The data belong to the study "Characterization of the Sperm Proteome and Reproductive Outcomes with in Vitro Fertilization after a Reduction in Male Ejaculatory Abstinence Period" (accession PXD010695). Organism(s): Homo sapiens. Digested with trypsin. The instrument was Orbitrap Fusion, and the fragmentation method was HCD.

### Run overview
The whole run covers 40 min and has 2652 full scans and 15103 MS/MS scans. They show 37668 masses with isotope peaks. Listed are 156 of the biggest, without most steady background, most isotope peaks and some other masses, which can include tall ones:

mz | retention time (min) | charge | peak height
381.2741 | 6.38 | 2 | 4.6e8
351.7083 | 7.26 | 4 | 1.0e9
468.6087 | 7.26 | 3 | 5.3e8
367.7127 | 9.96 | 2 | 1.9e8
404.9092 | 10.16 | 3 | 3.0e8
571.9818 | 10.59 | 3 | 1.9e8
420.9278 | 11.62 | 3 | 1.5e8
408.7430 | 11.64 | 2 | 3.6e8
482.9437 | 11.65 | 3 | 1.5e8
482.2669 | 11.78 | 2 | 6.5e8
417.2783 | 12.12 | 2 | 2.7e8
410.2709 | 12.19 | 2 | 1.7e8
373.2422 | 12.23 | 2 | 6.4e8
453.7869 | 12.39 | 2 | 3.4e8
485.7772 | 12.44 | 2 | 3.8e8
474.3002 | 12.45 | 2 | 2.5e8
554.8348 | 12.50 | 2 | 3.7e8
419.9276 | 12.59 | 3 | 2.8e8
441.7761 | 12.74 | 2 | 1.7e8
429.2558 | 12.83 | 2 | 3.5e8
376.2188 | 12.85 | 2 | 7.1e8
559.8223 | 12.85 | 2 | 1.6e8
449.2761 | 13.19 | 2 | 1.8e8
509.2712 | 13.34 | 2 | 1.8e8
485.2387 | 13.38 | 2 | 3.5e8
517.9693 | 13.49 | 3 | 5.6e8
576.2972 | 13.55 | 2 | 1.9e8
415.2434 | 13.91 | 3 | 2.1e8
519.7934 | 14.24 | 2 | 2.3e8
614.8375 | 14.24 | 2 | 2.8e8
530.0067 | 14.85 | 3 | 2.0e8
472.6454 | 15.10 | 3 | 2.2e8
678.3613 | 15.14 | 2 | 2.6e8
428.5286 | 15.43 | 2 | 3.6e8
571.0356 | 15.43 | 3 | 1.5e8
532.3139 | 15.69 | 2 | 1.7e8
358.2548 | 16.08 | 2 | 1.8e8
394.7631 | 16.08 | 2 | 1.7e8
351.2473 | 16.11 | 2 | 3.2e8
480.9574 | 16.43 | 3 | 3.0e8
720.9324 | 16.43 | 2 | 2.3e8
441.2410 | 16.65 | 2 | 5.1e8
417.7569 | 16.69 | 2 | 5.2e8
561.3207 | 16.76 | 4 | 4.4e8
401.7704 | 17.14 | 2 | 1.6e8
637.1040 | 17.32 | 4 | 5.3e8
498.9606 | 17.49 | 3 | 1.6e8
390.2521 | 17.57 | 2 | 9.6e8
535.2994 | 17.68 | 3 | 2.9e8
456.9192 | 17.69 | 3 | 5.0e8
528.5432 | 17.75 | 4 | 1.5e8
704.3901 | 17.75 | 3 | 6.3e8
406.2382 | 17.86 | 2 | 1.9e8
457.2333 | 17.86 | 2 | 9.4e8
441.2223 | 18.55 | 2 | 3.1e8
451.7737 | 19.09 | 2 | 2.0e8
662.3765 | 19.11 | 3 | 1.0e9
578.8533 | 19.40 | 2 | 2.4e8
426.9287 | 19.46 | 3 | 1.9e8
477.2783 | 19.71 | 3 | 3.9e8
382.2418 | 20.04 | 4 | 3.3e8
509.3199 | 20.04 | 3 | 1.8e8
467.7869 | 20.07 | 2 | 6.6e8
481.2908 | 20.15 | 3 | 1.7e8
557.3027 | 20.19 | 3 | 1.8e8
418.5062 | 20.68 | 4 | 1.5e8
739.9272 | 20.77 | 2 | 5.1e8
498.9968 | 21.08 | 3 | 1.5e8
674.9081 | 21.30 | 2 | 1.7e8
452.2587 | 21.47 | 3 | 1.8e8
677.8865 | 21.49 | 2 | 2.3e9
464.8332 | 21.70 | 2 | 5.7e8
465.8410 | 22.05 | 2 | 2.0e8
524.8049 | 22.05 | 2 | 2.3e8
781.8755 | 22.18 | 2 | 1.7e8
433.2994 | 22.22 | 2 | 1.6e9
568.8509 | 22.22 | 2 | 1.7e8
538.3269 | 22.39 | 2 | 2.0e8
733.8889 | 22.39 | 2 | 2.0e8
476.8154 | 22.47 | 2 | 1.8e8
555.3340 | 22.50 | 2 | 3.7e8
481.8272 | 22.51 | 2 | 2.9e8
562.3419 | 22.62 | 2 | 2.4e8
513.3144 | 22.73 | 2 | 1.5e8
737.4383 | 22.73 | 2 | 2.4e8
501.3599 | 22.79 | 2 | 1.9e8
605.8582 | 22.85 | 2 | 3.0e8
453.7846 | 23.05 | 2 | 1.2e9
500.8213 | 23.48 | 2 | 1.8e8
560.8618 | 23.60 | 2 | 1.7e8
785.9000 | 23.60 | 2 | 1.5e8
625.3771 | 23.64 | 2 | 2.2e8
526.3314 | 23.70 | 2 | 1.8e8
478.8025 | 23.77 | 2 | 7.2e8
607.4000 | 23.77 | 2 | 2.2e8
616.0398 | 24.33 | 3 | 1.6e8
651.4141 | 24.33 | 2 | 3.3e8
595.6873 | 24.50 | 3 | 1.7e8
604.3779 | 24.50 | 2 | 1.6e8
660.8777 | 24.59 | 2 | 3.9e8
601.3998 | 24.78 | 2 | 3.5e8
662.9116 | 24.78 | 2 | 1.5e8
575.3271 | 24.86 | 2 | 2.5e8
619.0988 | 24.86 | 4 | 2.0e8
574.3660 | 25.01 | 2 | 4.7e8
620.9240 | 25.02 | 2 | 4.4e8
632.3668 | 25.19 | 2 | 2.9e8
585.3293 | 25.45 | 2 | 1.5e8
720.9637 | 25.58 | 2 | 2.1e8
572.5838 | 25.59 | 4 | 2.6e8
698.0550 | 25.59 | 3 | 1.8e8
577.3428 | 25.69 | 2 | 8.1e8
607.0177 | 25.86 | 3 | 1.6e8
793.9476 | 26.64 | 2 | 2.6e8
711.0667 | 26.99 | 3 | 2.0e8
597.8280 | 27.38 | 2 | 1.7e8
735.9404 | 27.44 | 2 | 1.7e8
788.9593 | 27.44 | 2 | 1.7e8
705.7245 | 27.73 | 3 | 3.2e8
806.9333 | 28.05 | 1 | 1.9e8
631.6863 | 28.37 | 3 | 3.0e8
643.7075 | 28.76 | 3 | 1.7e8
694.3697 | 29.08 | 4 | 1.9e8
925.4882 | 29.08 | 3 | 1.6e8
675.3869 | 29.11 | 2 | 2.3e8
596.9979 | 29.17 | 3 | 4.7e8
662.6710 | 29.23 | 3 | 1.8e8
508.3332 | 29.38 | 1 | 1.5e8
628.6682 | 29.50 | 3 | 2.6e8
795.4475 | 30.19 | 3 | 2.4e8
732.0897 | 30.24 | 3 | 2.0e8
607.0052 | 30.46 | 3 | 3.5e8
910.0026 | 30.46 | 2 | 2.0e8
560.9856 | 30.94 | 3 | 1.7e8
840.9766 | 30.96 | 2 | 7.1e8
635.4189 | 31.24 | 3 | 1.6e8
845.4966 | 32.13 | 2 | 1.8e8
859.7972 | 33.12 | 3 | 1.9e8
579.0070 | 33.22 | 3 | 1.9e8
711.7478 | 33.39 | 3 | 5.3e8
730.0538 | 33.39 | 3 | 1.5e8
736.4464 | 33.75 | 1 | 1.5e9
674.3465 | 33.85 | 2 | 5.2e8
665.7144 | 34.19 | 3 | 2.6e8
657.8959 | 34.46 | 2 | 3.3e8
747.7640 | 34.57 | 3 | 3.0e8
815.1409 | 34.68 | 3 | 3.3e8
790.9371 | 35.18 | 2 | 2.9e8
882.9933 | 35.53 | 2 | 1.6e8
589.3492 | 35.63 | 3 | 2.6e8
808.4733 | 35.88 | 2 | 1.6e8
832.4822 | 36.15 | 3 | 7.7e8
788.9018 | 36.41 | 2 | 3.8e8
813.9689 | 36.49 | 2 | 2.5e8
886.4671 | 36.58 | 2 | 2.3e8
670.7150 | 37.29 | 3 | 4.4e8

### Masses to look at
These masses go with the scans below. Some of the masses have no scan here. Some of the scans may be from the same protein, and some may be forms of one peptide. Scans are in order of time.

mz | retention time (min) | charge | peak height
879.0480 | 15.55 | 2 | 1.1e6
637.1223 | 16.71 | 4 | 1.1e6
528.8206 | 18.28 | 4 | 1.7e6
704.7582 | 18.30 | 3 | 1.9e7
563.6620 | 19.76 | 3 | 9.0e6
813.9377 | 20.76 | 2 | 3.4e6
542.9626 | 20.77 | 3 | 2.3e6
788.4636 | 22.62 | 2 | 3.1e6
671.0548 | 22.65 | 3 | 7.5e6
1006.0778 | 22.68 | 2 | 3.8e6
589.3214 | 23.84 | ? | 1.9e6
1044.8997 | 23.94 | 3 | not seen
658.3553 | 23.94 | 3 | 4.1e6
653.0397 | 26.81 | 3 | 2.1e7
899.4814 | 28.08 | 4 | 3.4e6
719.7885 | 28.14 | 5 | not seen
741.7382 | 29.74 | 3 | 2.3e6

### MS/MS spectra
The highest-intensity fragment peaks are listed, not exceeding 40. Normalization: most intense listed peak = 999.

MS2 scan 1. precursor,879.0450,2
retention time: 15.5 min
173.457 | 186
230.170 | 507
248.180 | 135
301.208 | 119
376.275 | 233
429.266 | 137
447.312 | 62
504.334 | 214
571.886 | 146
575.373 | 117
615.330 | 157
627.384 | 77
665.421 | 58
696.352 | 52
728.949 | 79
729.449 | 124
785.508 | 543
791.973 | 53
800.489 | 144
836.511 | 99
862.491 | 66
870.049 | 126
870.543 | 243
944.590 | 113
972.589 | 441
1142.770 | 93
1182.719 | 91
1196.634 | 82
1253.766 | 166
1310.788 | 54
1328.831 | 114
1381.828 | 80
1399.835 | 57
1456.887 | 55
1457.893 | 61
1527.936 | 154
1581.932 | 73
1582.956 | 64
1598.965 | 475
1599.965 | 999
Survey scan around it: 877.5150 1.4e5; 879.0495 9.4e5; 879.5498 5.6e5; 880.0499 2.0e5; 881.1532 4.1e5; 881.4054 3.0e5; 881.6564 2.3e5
Matches:
1) [+229.1629]-AQGEK[+229.1629]PLAGAK[+229.1629] | high
Ion assignments: y1 +K[+229.1629] at 376.275, y2 +A at 447.312, y3 +G at 504.334, y4 +A at 575.373, y6 +PL at 785.508, y7 +K[+229.1629] at 1142.770, y7²⁺ at 571.886, y9 +GE at 1328.831, y10 +Q at 1456.887, y10²⁺ at 728.949, b1 +[+229.1629]-A at 301.208, b2 +Q at 429.266, b4 +GE at 615.330, b5 +K[+229.1629] at 972.589, b7 +PL at 1182.719, b8 +A at 1253.766, b8²⁺ at 627.384, b9 +G at 1310.788, b10 +A at 1381.828, a5 at 944.590, parent-H2O²⁺ at 870.049, parent-NH3²⁺ at 870.543, whole tag at 230.170, y10²⁺ isotope at 729.449, y10 isotope at 1457.893

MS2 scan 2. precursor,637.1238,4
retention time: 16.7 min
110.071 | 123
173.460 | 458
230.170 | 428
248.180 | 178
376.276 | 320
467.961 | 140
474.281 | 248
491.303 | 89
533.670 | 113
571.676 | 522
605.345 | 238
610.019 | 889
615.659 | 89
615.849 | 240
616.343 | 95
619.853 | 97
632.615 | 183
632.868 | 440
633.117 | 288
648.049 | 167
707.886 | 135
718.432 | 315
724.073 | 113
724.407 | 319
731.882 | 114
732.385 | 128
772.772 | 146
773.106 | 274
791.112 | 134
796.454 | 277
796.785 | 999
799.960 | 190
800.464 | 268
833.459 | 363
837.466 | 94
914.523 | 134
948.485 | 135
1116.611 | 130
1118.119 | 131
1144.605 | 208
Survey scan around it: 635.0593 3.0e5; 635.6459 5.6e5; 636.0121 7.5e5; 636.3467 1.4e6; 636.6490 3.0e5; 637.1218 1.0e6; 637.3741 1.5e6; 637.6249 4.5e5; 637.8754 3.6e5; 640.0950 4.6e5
Matches:
1) [+229.1629]-SGK[+229.1629]SEPK[+229.1629]PVDDINDK[+229.1629] | high
Ion assignments: y1 +K[+229.1629] at 376.276, y2 +D at 491.303, y3 +N at 605.345, y4 +I at 718.432, y5 +D at 833.459, y6 +D at 948.485, y8 +PV at 1144.605, y10²⁺ +PK[+229.1629] at 799.960, b5²⁺ at 474.281, b7³⁺ +PK[+229.1629] at 467.961, b10³⁺ +PVD at 571.676, b11²⁺ +D at 914.523, b11³⁺ at 610.019, b14³⁺ +IND at 724.073, parent-H2O⁴⁺ at 632.615, parent-NH3⁴⁺ at 632.868, whole tag at 230.170, parent-NH3⁴⁺ isotope at 633.117, y10²⁺ isotope at 800.464

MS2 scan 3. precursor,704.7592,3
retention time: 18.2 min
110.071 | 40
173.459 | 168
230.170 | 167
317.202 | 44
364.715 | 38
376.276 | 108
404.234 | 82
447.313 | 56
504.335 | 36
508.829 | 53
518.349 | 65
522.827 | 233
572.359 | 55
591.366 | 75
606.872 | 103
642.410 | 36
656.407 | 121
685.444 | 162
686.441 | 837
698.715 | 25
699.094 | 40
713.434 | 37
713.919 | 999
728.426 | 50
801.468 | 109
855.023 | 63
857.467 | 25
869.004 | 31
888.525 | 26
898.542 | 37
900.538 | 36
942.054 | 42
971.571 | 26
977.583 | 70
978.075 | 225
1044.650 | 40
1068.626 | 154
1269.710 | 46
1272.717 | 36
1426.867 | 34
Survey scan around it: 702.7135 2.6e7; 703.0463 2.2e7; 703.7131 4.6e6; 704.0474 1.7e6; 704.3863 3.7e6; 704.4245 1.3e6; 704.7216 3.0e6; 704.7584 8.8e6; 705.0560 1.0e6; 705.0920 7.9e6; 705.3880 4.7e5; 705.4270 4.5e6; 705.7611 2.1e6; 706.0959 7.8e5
Matches:
1) [+229.1629]-SSPSVK[+229.1629]PAVDPAAAK[+229.1629] | high
Ion assignments: y1 +K[+229.1629] at 376.276, y2 +A at 447.313, y3 +A at 518.349, y5 +PA at 686.441, y6 +D at 801.468, y7 +V at 900.538, y8 +A at 971.571, y9 +P at 1068.626, y13²⁺ at 855.023, y14²⁺ +S at 898.542, b1 +[+229.1629]-S at 317.202, b2 +S at 404.234, b6 at 1044.650, b6²⁺ at 522.827, b8²⁺ +PA at 606.872, b9²⁺ +V at 656.407, b10²⁺ +D at 713.919, b14²⁺ at 869.004, y4-NH3 at 572.359, whole tag at 230.170
Another precursor seems to contribute: [+229.1629]-QITIPSQEQEHSQK[+229.1629], 3+, precursor 704.39. Ions: y2 at 504.335, y3 at 591.366, b4 at 685.444, y4 at 728.426, y5 at 857.467

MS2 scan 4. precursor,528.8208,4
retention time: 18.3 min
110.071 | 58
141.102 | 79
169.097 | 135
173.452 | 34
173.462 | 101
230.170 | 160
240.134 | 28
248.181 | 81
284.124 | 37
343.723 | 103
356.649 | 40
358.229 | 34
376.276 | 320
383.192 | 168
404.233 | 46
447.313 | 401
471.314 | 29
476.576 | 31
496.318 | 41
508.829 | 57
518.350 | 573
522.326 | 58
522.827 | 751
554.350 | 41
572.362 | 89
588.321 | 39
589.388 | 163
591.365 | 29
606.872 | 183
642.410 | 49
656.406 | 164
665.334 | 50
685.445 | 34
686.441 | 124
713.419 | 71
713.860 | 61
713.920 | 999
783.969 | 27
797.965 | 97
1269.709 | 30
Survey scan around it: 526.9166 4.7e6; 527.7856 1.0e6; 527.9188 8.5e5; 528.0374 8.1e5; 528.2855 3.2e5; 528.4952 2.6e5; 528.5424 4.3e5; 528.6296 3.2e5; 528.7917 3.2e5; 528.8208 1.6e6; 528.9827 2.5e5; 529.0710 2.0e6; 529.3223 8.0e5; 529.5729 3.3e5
Same neutral mass as scan 3, at another charge and at about the same time. Shared peaks include scan 3's b6²⁺, b8²⁺, b9²⁺, b10²⁺, y1, y2, y3 and y5.
Matches:
1) [+229.1629]-SSPSVK[+229.1629]PAVDPAAAK[+229.1629] | high
Ion assignments: y1 +K[+229.1629] at 376.276, y2 +A at 447.313, y3 +A at 518.350, y4 +A at 589.388, y5 +P at 686.441, y5²⁺ at 343.723, b2 +[+229.1629]-SS at 404.233, b4 +PS at 588.321, b6²⁺ +VK[+229.1629] at 522.827, b8²⁺ +PA at 606.872, b9²⁺ +V at 656.406, b10²⁺ +D at 713.920, b12²⁺ +PA at 797.965, y4-NH3 at 572.362, int PA-CO at 141.102, int PA at 169.097, int PAA at 240.134, int DPA at 284.124, int PAVD at 383.192, whole tag at 230.170

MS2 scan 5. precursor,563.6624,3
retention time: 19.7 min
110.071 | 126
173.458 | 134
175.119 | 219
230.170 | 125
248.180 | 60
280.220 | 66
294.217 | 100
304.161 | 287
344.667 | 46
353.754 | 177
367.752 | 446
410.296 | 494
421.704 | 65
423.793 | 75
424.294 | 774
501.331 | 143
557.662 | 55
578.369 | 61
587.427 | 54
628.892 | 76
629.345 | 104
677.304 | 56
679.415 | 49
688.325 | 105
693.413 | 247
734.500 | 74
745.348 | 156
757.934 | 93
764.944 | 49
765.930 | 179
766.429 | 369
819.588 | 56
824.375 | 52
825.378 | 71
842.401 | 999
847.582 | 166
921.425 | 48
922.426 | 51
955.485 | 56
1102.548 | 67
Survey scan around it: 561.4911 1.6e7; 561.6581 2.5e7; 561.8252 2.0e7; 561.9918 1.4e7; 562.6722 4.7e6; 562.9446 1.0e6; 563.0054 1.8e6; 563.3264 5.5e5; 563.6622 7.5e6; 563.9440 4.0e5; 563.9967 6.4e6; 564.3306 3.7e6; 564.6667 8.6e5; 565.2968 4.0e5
Matches:
1) [+229.1629]-K[+229.1629]FLPGPGTEER | high
Ion assignments: y1 +R at 175.119, y2 +E at 304.161, y6 at 688.325, y6²⁺ at 344.667, y7 +G at 745.348, y8 +P at 842.401, y8²⁺ at 421.704, y9 +L at 955.485, y10 +F at 1102.548, b1 +[+229.1629]-K[+229.1629] at 587.427, b1²⁺ at 294.217, b2 +F at 734.500, b2²⁺ at 367.752, b3 +L at 847.582, b3²⁺ at 424.294, b5²⁺ +PG at 501.331, b7²⁺ +PG at 578.369, b8²⁺ +T at 628.892, b9²⁺ +E at 693.413, b10²⁺ +E at 757.934, y8-NH3 at 825.378, a3 at 819.588, parent-H2O³⁺ at 557.662, whole tag at 230.170

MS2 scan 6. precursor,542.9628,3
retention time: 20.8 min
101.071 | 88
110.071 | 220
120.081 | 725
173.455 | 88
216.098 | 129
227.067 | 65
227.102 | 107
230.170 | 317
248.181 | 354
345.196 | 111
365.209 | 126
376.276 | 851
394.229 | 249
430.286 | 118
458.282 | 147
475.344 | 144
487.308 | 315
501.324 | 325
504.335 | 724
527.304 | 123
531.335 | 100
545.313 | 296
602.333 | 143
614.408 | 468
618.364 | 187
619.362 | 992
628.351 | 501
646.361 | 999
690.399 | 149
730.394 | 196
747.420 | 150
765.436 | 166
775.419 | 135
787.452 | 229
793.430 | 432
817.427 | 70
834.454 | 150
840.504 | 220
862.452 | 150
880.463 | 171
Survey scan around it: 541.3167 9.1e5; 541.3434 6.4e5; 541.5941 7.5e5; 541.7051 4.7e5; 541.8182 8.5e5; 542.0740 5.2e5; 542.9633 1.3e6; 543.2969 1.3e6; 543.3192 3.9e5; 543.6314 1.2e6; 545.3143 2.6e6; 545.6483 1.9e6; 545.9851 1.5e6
Matches:
1) [+229.1629]-DISTFSQDQK[+229.1629] | high
Ion assignments: y1 +K[+229.1629] at 376.276, y2 +Q at 504.335, y3 +D at 619.362, y4 +Q at 747.420, y5 +S at 834.454, b1 +[+229.1629]-D at 345.196, b2 +I at 458.282, b3 +S at 545.313, b4 +T at 646.361, b5 +F at 793.430, b6 +S at 880.463, y2-NH3 at 487.308, y3-NH3 at 602.333, y4-NH3 at 730.394, y4-H2O²⁺ at 365.209, y5-NH3 at 817.427, b3-H2O at 527.304, b4-H2O at 628.351, b5-H2O at 775.419, b6-H2O at 862.452, a2 at 430.286, a4 at 618.364, a5 at 765.436, int SQ at 216.098, immonium Q at 101.071, immonium F at 120.081, whole tag at 230.170

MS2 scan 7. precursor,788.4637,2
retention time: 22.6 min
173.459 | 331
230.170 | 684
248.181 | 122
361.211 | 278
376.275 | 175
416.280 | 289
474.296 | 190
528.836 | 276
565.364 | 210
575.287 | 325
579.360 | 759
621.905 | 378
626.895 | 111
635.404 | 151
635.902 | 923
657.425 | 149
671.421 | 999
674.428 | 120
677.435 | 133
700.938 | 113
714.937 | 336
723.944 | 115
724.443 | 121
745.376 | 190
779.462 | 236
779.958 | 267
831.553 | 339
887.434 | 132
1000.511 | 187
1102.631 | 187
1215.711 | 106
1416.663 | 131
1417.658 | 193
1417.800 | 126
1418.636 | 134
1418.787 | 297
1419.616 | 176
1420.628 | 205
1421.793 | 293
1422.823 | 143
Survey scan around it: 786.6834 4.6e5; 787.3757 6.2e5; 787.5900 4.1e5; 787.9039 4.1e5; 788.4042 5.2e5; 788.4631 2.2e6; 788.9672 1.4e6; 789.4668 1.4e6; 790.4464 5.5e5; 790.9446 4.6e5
Matches:
1) [+229.1629]-MIK[+229.1629]PQTLASE | high
Ion assignments: y7 at 745.376, y8 +K[+229.1629] at 1102.631, y9 +I at 1215.711, b1 +[+229.1629]-M at 361.211, b2 +I at 474.296, b3 +K[+229.1629] at 831.553, b5²⁺ +PQ at 528.836, b6²⁺ +T at 579.360, b7²⁺ +L at 635.902, b8²⁺ +A at 671.421, b9²⁺ +S at 714.937, b7-H2O²⁺ at 626.895, parent-H2O²⁺ at 779.462, whole tag at 230.170, parent-H2O²⁺ isotope at 779.958

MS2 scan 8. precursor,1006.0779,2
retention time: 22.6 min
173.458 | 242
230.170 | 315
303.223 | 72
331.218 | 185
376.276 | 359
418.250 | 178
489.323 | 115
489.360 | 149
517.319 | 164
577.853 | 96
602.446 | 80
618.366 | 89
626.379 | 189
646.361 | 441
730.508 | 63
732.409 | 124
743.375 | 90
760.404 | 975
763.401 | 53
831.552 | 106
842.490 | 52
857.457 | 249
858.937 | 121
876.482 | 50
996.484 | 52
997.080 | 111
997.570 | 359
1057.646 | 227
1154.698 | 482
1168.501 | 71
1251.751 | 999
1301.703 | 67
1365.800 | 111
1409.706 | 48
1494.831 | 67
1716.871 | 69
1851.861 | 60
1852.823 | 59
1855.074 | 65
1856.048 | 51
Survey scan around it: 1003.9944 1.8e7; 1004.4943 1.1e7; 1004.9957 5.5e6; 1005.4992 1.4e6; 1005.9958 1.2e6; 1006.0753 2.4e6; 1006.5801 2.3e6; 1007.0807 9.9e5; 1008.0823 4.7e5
Matches:
1) [+229.1629]-TSVENPPPETQILK[+229.1629] | high
Ion assignments: y1 +K[+229.1629] at 376.276, y2 +L at 489.360, y3 +I at 602.446, y4 +Q at 730.508, y5 +T at 831.552, y7 +PE at 1057.646, y8 +P at 1154.698, y8²⁺ at 577.853, y9 +P at 1251.751, y9²⁺ at 626.379, y10 +N at 1365.800, y11 +E at 1494.831, b1 +[+229.1629]-T at 331.218, b2 +S at 418.250, b3 +V at 517.319, b4 +E at 646.361, b5 +N at 760.404, b6 +P at 857.457, b11 at 1409.706, b5-NH3 at 743.375, a1 at 303.223, a3 at 489.323, a4 at 618.366, a5 at 732.409, parent-H2O²⁺ at 997.080, parent-NH3²⁺ at 997.570, whole tag at 230.170

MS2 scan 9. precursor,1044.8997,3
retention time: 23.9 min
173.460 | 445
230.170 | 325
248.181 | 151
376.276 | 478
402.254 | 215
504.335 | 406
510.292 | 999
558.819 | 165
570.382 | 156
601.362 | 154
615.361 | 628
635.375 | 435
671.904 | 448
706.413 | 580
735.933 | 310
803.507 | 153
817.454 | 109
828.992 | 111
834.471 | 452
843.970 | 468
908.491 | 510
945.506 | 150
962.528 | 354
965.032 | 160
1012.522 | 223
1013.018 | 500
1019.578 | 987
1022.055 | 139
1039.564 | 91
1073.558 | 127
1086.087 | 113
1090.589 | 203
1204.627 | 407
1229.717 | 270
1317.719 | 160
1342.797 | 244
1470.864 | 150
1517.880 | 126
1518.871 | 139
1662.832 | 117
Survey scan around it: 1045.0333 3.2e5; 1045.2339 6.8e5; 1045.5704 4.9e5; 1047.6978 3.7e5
Matches:
1) [+229.1629]-K[+229.1629]TDTDPLLQTDELNQQQAMQK[+229.1629] | high
Ion assignments: y1 +K[+229.1629] at 376.276, y2 +Q at 504.335, y3 +M at 635.375, y4 +A at 706.413, y5 +Q at 834.471, y6 +Q at 962.528, y7 +Q at 1090.589, y8 +N at 1204.627, y9 +L at 1317.719, y12 +TDE at 1662.832, b3 +[+229.1629]-K[+229.1629]TD at 803.507, b3²⁺ at 402.254, b5 +TD at 1019.578, b5²⁺ at 510.292, b6²⁺ +P at 558.819, b7 +L at 1229.717, b7²⁺ at 615.361, b8 +L at 1342.797, b8²⁺ at 671.904, b9 +Q at 1470.864, b9²⁺ at 735.933, b11²⁺ +TD at 843.970, b12²⁺ +E at 908.491, b13²⁺ +L at 965.032, b14²⁺ +N at 1022.055, b15²⁺ +Q at 1086.087, y6-NH3 at 945.506, y7-NH3 at 1073.558, whole tag at 230.170

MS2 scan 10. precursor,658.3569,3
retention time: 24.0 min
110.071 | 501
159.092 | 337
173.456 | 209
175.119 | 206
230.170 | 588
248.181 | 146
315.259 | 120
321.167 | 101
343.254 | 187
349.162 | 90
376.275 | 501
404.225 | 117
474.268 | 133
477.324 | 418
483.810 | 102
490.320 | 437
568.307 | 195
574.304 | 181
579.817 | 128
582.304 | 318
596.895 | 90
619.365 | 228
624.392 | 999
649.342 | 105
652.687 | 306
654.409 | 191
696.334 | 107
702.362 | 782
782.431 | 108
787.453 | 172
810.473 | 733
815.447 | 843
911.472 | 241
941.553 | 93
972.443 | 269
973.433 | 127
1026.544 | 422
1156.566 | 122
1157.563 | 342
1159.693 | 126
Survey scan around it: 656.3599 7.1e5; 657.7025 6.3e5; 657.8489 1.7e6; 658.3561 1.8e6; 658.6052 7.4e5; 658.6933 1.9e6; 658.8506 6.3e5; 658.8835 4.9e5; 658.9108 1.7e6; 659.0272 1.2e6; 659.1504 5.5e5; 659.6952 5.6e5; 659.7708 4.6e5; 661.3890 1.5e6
Matches:
1) [+229.1629]-SQEQIPNHWFTK[+229.1629] | high
Ion assignments: y1 +K[+229.1629] at 376.275, y2 +T at 477.324, y3 +F at 624.392, y4 +W at 810.473, y5²⁺ +H at 474.268, y7²⁺ +PN at 579.817, b3 +[+229.1629]-SQE at 574.304, b4 +Q at 702.362, b5 +I at 815.447, b7 +PN at 1026.544, b8²⁺ +H at 582.304, a5 at 787.453, parent-NH3³⁺ at 652.687, int PNH at 349.162, immonium H at 110.071, immonium W at 159.092, whole tag at 230.170

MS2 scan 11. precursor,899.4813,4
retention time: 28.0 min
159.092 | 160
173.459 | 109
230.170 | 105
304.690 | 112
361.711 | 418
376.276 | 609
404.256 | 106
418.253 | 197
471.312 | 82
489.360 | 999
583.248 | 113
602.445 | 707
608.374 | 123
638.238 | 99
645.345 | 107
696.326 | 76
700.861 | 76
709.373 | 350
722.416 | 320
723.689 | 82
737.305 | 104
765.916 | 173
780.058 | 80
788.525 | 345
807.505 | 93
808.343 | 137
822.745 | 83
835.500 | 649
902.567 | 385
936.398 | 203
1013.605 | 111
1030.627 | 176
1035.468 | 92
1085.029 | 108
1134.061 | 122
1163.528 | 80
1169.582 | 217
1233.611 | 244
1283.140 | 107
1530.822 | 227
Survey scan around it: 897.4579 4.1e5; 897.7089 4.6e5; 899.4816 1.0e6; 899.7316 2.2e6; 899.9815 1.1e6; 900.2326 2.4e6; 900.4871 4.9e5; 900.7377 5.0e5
Matches:
1) [+229.1629]-QLHNIPENNQIPQHC[+57.0215]DVAQVQNWLLK[+229.1629] | high
Ion assignments: y1 +K[+229.1629] at 376.276, y2 +L at 489.360, y3 +L at 602.445, y4 +W at 788.525, y5 +N at 902.567, y6 +Q at 1030.627, b2 +[+229.1629]-QL at 471.312, b3 +H at 608.374, b3²⁺ at 304.690, b4 +N at 722.416, b4²⁺ at 361.711, b5 +I at 835.500, b5²⁺ at 418.253, b9²⁺ at 645.345, b10²⁺ +Q at 709.373, b11 +I at 1530.822, b11²⁺ at 765.916, b17²⁺ at 1134.061, b18²⁺ +A at 1169.582, b18³⁺ at 780.058, b19²⁺ +Q at 1233.611, b19³⁺ at 822.745, b20²⁺ +V at 1283.140, y6-NH3 at 1013.605, b10-NH3²⁺ at 700.861, a5 at 807.505, int PENNQ at 583.248, int PQHC[+57.0215]D at 638.238, int PQHC[+57.0215]DV at 737.305, immonium W at 159.092, whole tag at 230.170

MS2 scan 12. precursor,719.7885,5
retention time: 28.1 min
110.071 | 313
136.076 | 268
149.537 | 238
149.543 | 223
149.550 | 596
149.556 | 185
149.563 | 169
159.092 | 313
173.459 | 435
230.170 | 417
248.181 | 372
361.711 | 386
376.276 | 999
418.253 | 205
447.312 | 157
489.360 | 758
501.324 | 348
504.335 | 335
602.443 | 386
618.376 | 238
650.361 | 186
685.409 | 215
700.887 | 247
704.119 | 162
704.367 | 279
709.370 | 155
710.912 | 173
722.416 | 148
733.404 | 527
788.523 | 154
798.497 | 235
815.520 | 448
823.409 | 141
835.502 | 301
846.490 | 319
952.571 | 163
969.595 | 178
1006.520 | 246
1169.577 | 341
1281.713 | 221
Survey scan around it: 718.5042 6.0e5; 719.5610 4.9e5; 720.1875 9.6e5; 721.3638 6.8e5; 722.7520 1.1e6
Same neutral mass as scan 11, at another charge and at about the same time. Shared peaks include scan 11's b5, b5²⁺, b10²⁺, b18²⁺, y1, y2, y3 and y4.
Matches:
1) [+229.1629]-QLHNIPENNQIPQHC[+57.0215]DVAQVQNWLLK[+229.1629] | fairly high
Ion assignments: y1 +K[+229.1629] at 376.276, y2 +L at 489.360, y3 +L at 602.443, y4 +W at 788.523, b4 at 722.416, b4²⁺ at 361.711, b5 +I at 835.502, b5²⁺ at 418.253, b10²⁺ at 709.370, b18²⁺ at 1169.577, immonium H at 110.071, immonium W at 159.092, whole tag at 230.170

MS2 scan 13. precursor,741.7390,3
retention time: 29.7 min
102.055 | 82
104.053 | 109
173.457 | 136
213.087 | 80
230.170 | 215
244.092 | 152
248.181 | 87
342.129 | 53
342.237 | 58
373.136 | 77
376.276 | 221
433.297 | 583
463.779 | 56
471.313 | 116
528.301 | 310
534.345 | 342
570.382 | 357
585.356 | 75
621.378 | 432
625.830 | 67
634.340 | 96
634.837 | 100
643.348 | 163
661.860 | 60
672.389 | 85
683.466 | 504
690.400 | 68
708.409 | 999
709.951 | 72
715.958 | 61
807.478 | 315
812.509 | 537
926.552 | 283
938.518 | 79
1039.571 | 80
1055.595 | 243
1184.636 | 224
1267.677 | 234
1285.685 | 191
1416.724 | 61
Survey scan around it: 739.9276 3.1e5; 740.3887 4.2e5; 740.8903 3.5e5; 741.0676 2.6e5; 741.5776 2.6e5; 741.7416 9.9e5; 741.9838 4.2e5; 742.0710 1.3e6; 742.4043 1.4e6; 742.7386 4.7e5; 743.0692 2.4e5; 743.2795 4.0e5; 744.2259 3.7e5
Matches:
1) [+229.1629]-LQVLENEETMVSSTGK[+229.1629] | high
Ion assignments: y1 +K[+229.1629] at 376.276, y2 +G at 433.297, y3 +T at 534.345, y4 +S at 621.378, y5 +S at 708.409, y6 +V at 807.478, y7 +M at 938.518, y8 +T at 1039.571, b2 +[+229.1629]-LQ at 471.313, b3 +V at 570.382, b4 +L at 683.466, b5 +E at 812.509, b6 +N at 926.552, b7 +E at 1055.595, b8 +E at 1184.636, b9 +T at 1285.685, b10 +M at 1416.724, y5-H2O at 690.400, b9-H2O at 1267.677, int EN at 244.092, int ENE at 373.136, immonium E at 102.055, immonium M at 104.053, whole tag at 230.170

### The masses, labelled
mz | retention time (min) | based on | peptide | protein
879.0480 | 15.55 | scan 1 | [+229.1629]-AQGEK[+229.1629]PLAGAK[+229.1629] | AHCYL1 (or a close relative)
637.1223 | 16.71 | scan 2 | [+229.1629]-SGK[+229.1629]SEPK[+229.1629]PVDDINDK[+229.1629] | FSIP2
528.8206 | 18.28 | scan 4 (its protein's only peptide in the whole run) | [+229.1629]-SSPSVK[+229.1629]PAVDPAAAK[+229.1629] | CIAPIN1 (rests on one peptide)
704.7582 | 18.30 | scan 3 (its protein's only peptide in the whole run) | [+229.1629]-SSPSVK[+229.1629]PAVDPAAAK[+229.1629] | CIAPIN1 (rests on one peptide)
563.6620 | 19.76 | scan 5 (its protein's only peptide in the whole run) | [+229.1629]-K[+229.1629]FLPGPGTEER | THTPA (rests on one peptide)
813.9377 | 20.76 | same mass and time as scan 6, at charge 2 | [+229.1629]-DISTFSQDQK[+229.1629] | FSIP2
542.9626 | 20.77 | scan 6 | [+229.1629]-DISTFSQDQK[+229.1629] | FSIP2
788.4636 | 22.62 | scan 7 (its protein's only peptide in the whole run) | [+229.1629]-MIK[+229.1629]PQTLASE | PRXL2A (rests on one peptide)
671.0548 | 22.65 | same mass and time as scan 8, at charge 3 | [+229.1629]-TSVENPPPETQILK[+229.1629] | FSIP2
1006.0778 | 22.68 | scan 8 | [+229.1629]-TSVENPPPETQILK[+229.1629] | FSIP2
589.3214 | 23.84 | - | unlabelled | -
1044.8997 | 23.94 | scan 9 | [+229.1629]-K[+229.1629]TDTDPLLQTDELNQQQAMQK[+229.1629] | ADGB
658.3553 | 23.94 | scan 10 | [+229.1629]-SQEQIPNHWFTK[+229.1629] | FSIP2
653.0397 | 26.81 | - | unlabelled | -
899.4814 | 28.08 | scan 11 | [+229.1629]-QLHNIPENNQIPQHC[+57.0215]DVAQVQNWLLK[+229.1629] | FSIP2
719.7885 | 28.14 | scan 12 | [+229.1629]-QLHNIPENNQIPQHC[+57.0215]DVAQVQNWLLK[+229.1629] | FSIP2
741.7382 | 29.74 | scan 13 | [+229.1629]-LQVLENEETMVSSTGK[+229.1629] | ADGB

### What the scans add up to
- Scans 2, 6, 8, 10, 11 and 12: 5 peptides of Fibrous sheath-interacting protein 2 (FSIP2, Q5CZC0). These scans cover residues 165-190, 1027-1038, 1090-1099, 1248-1262 and 1667-1680 of its 6907 residues.
- Scans 9 and 13: 2 peptides of Androglobin (ADGB, Q8N7X0). These scans cover residues 1148-1163 and 1546-1566 of its 1667 residues.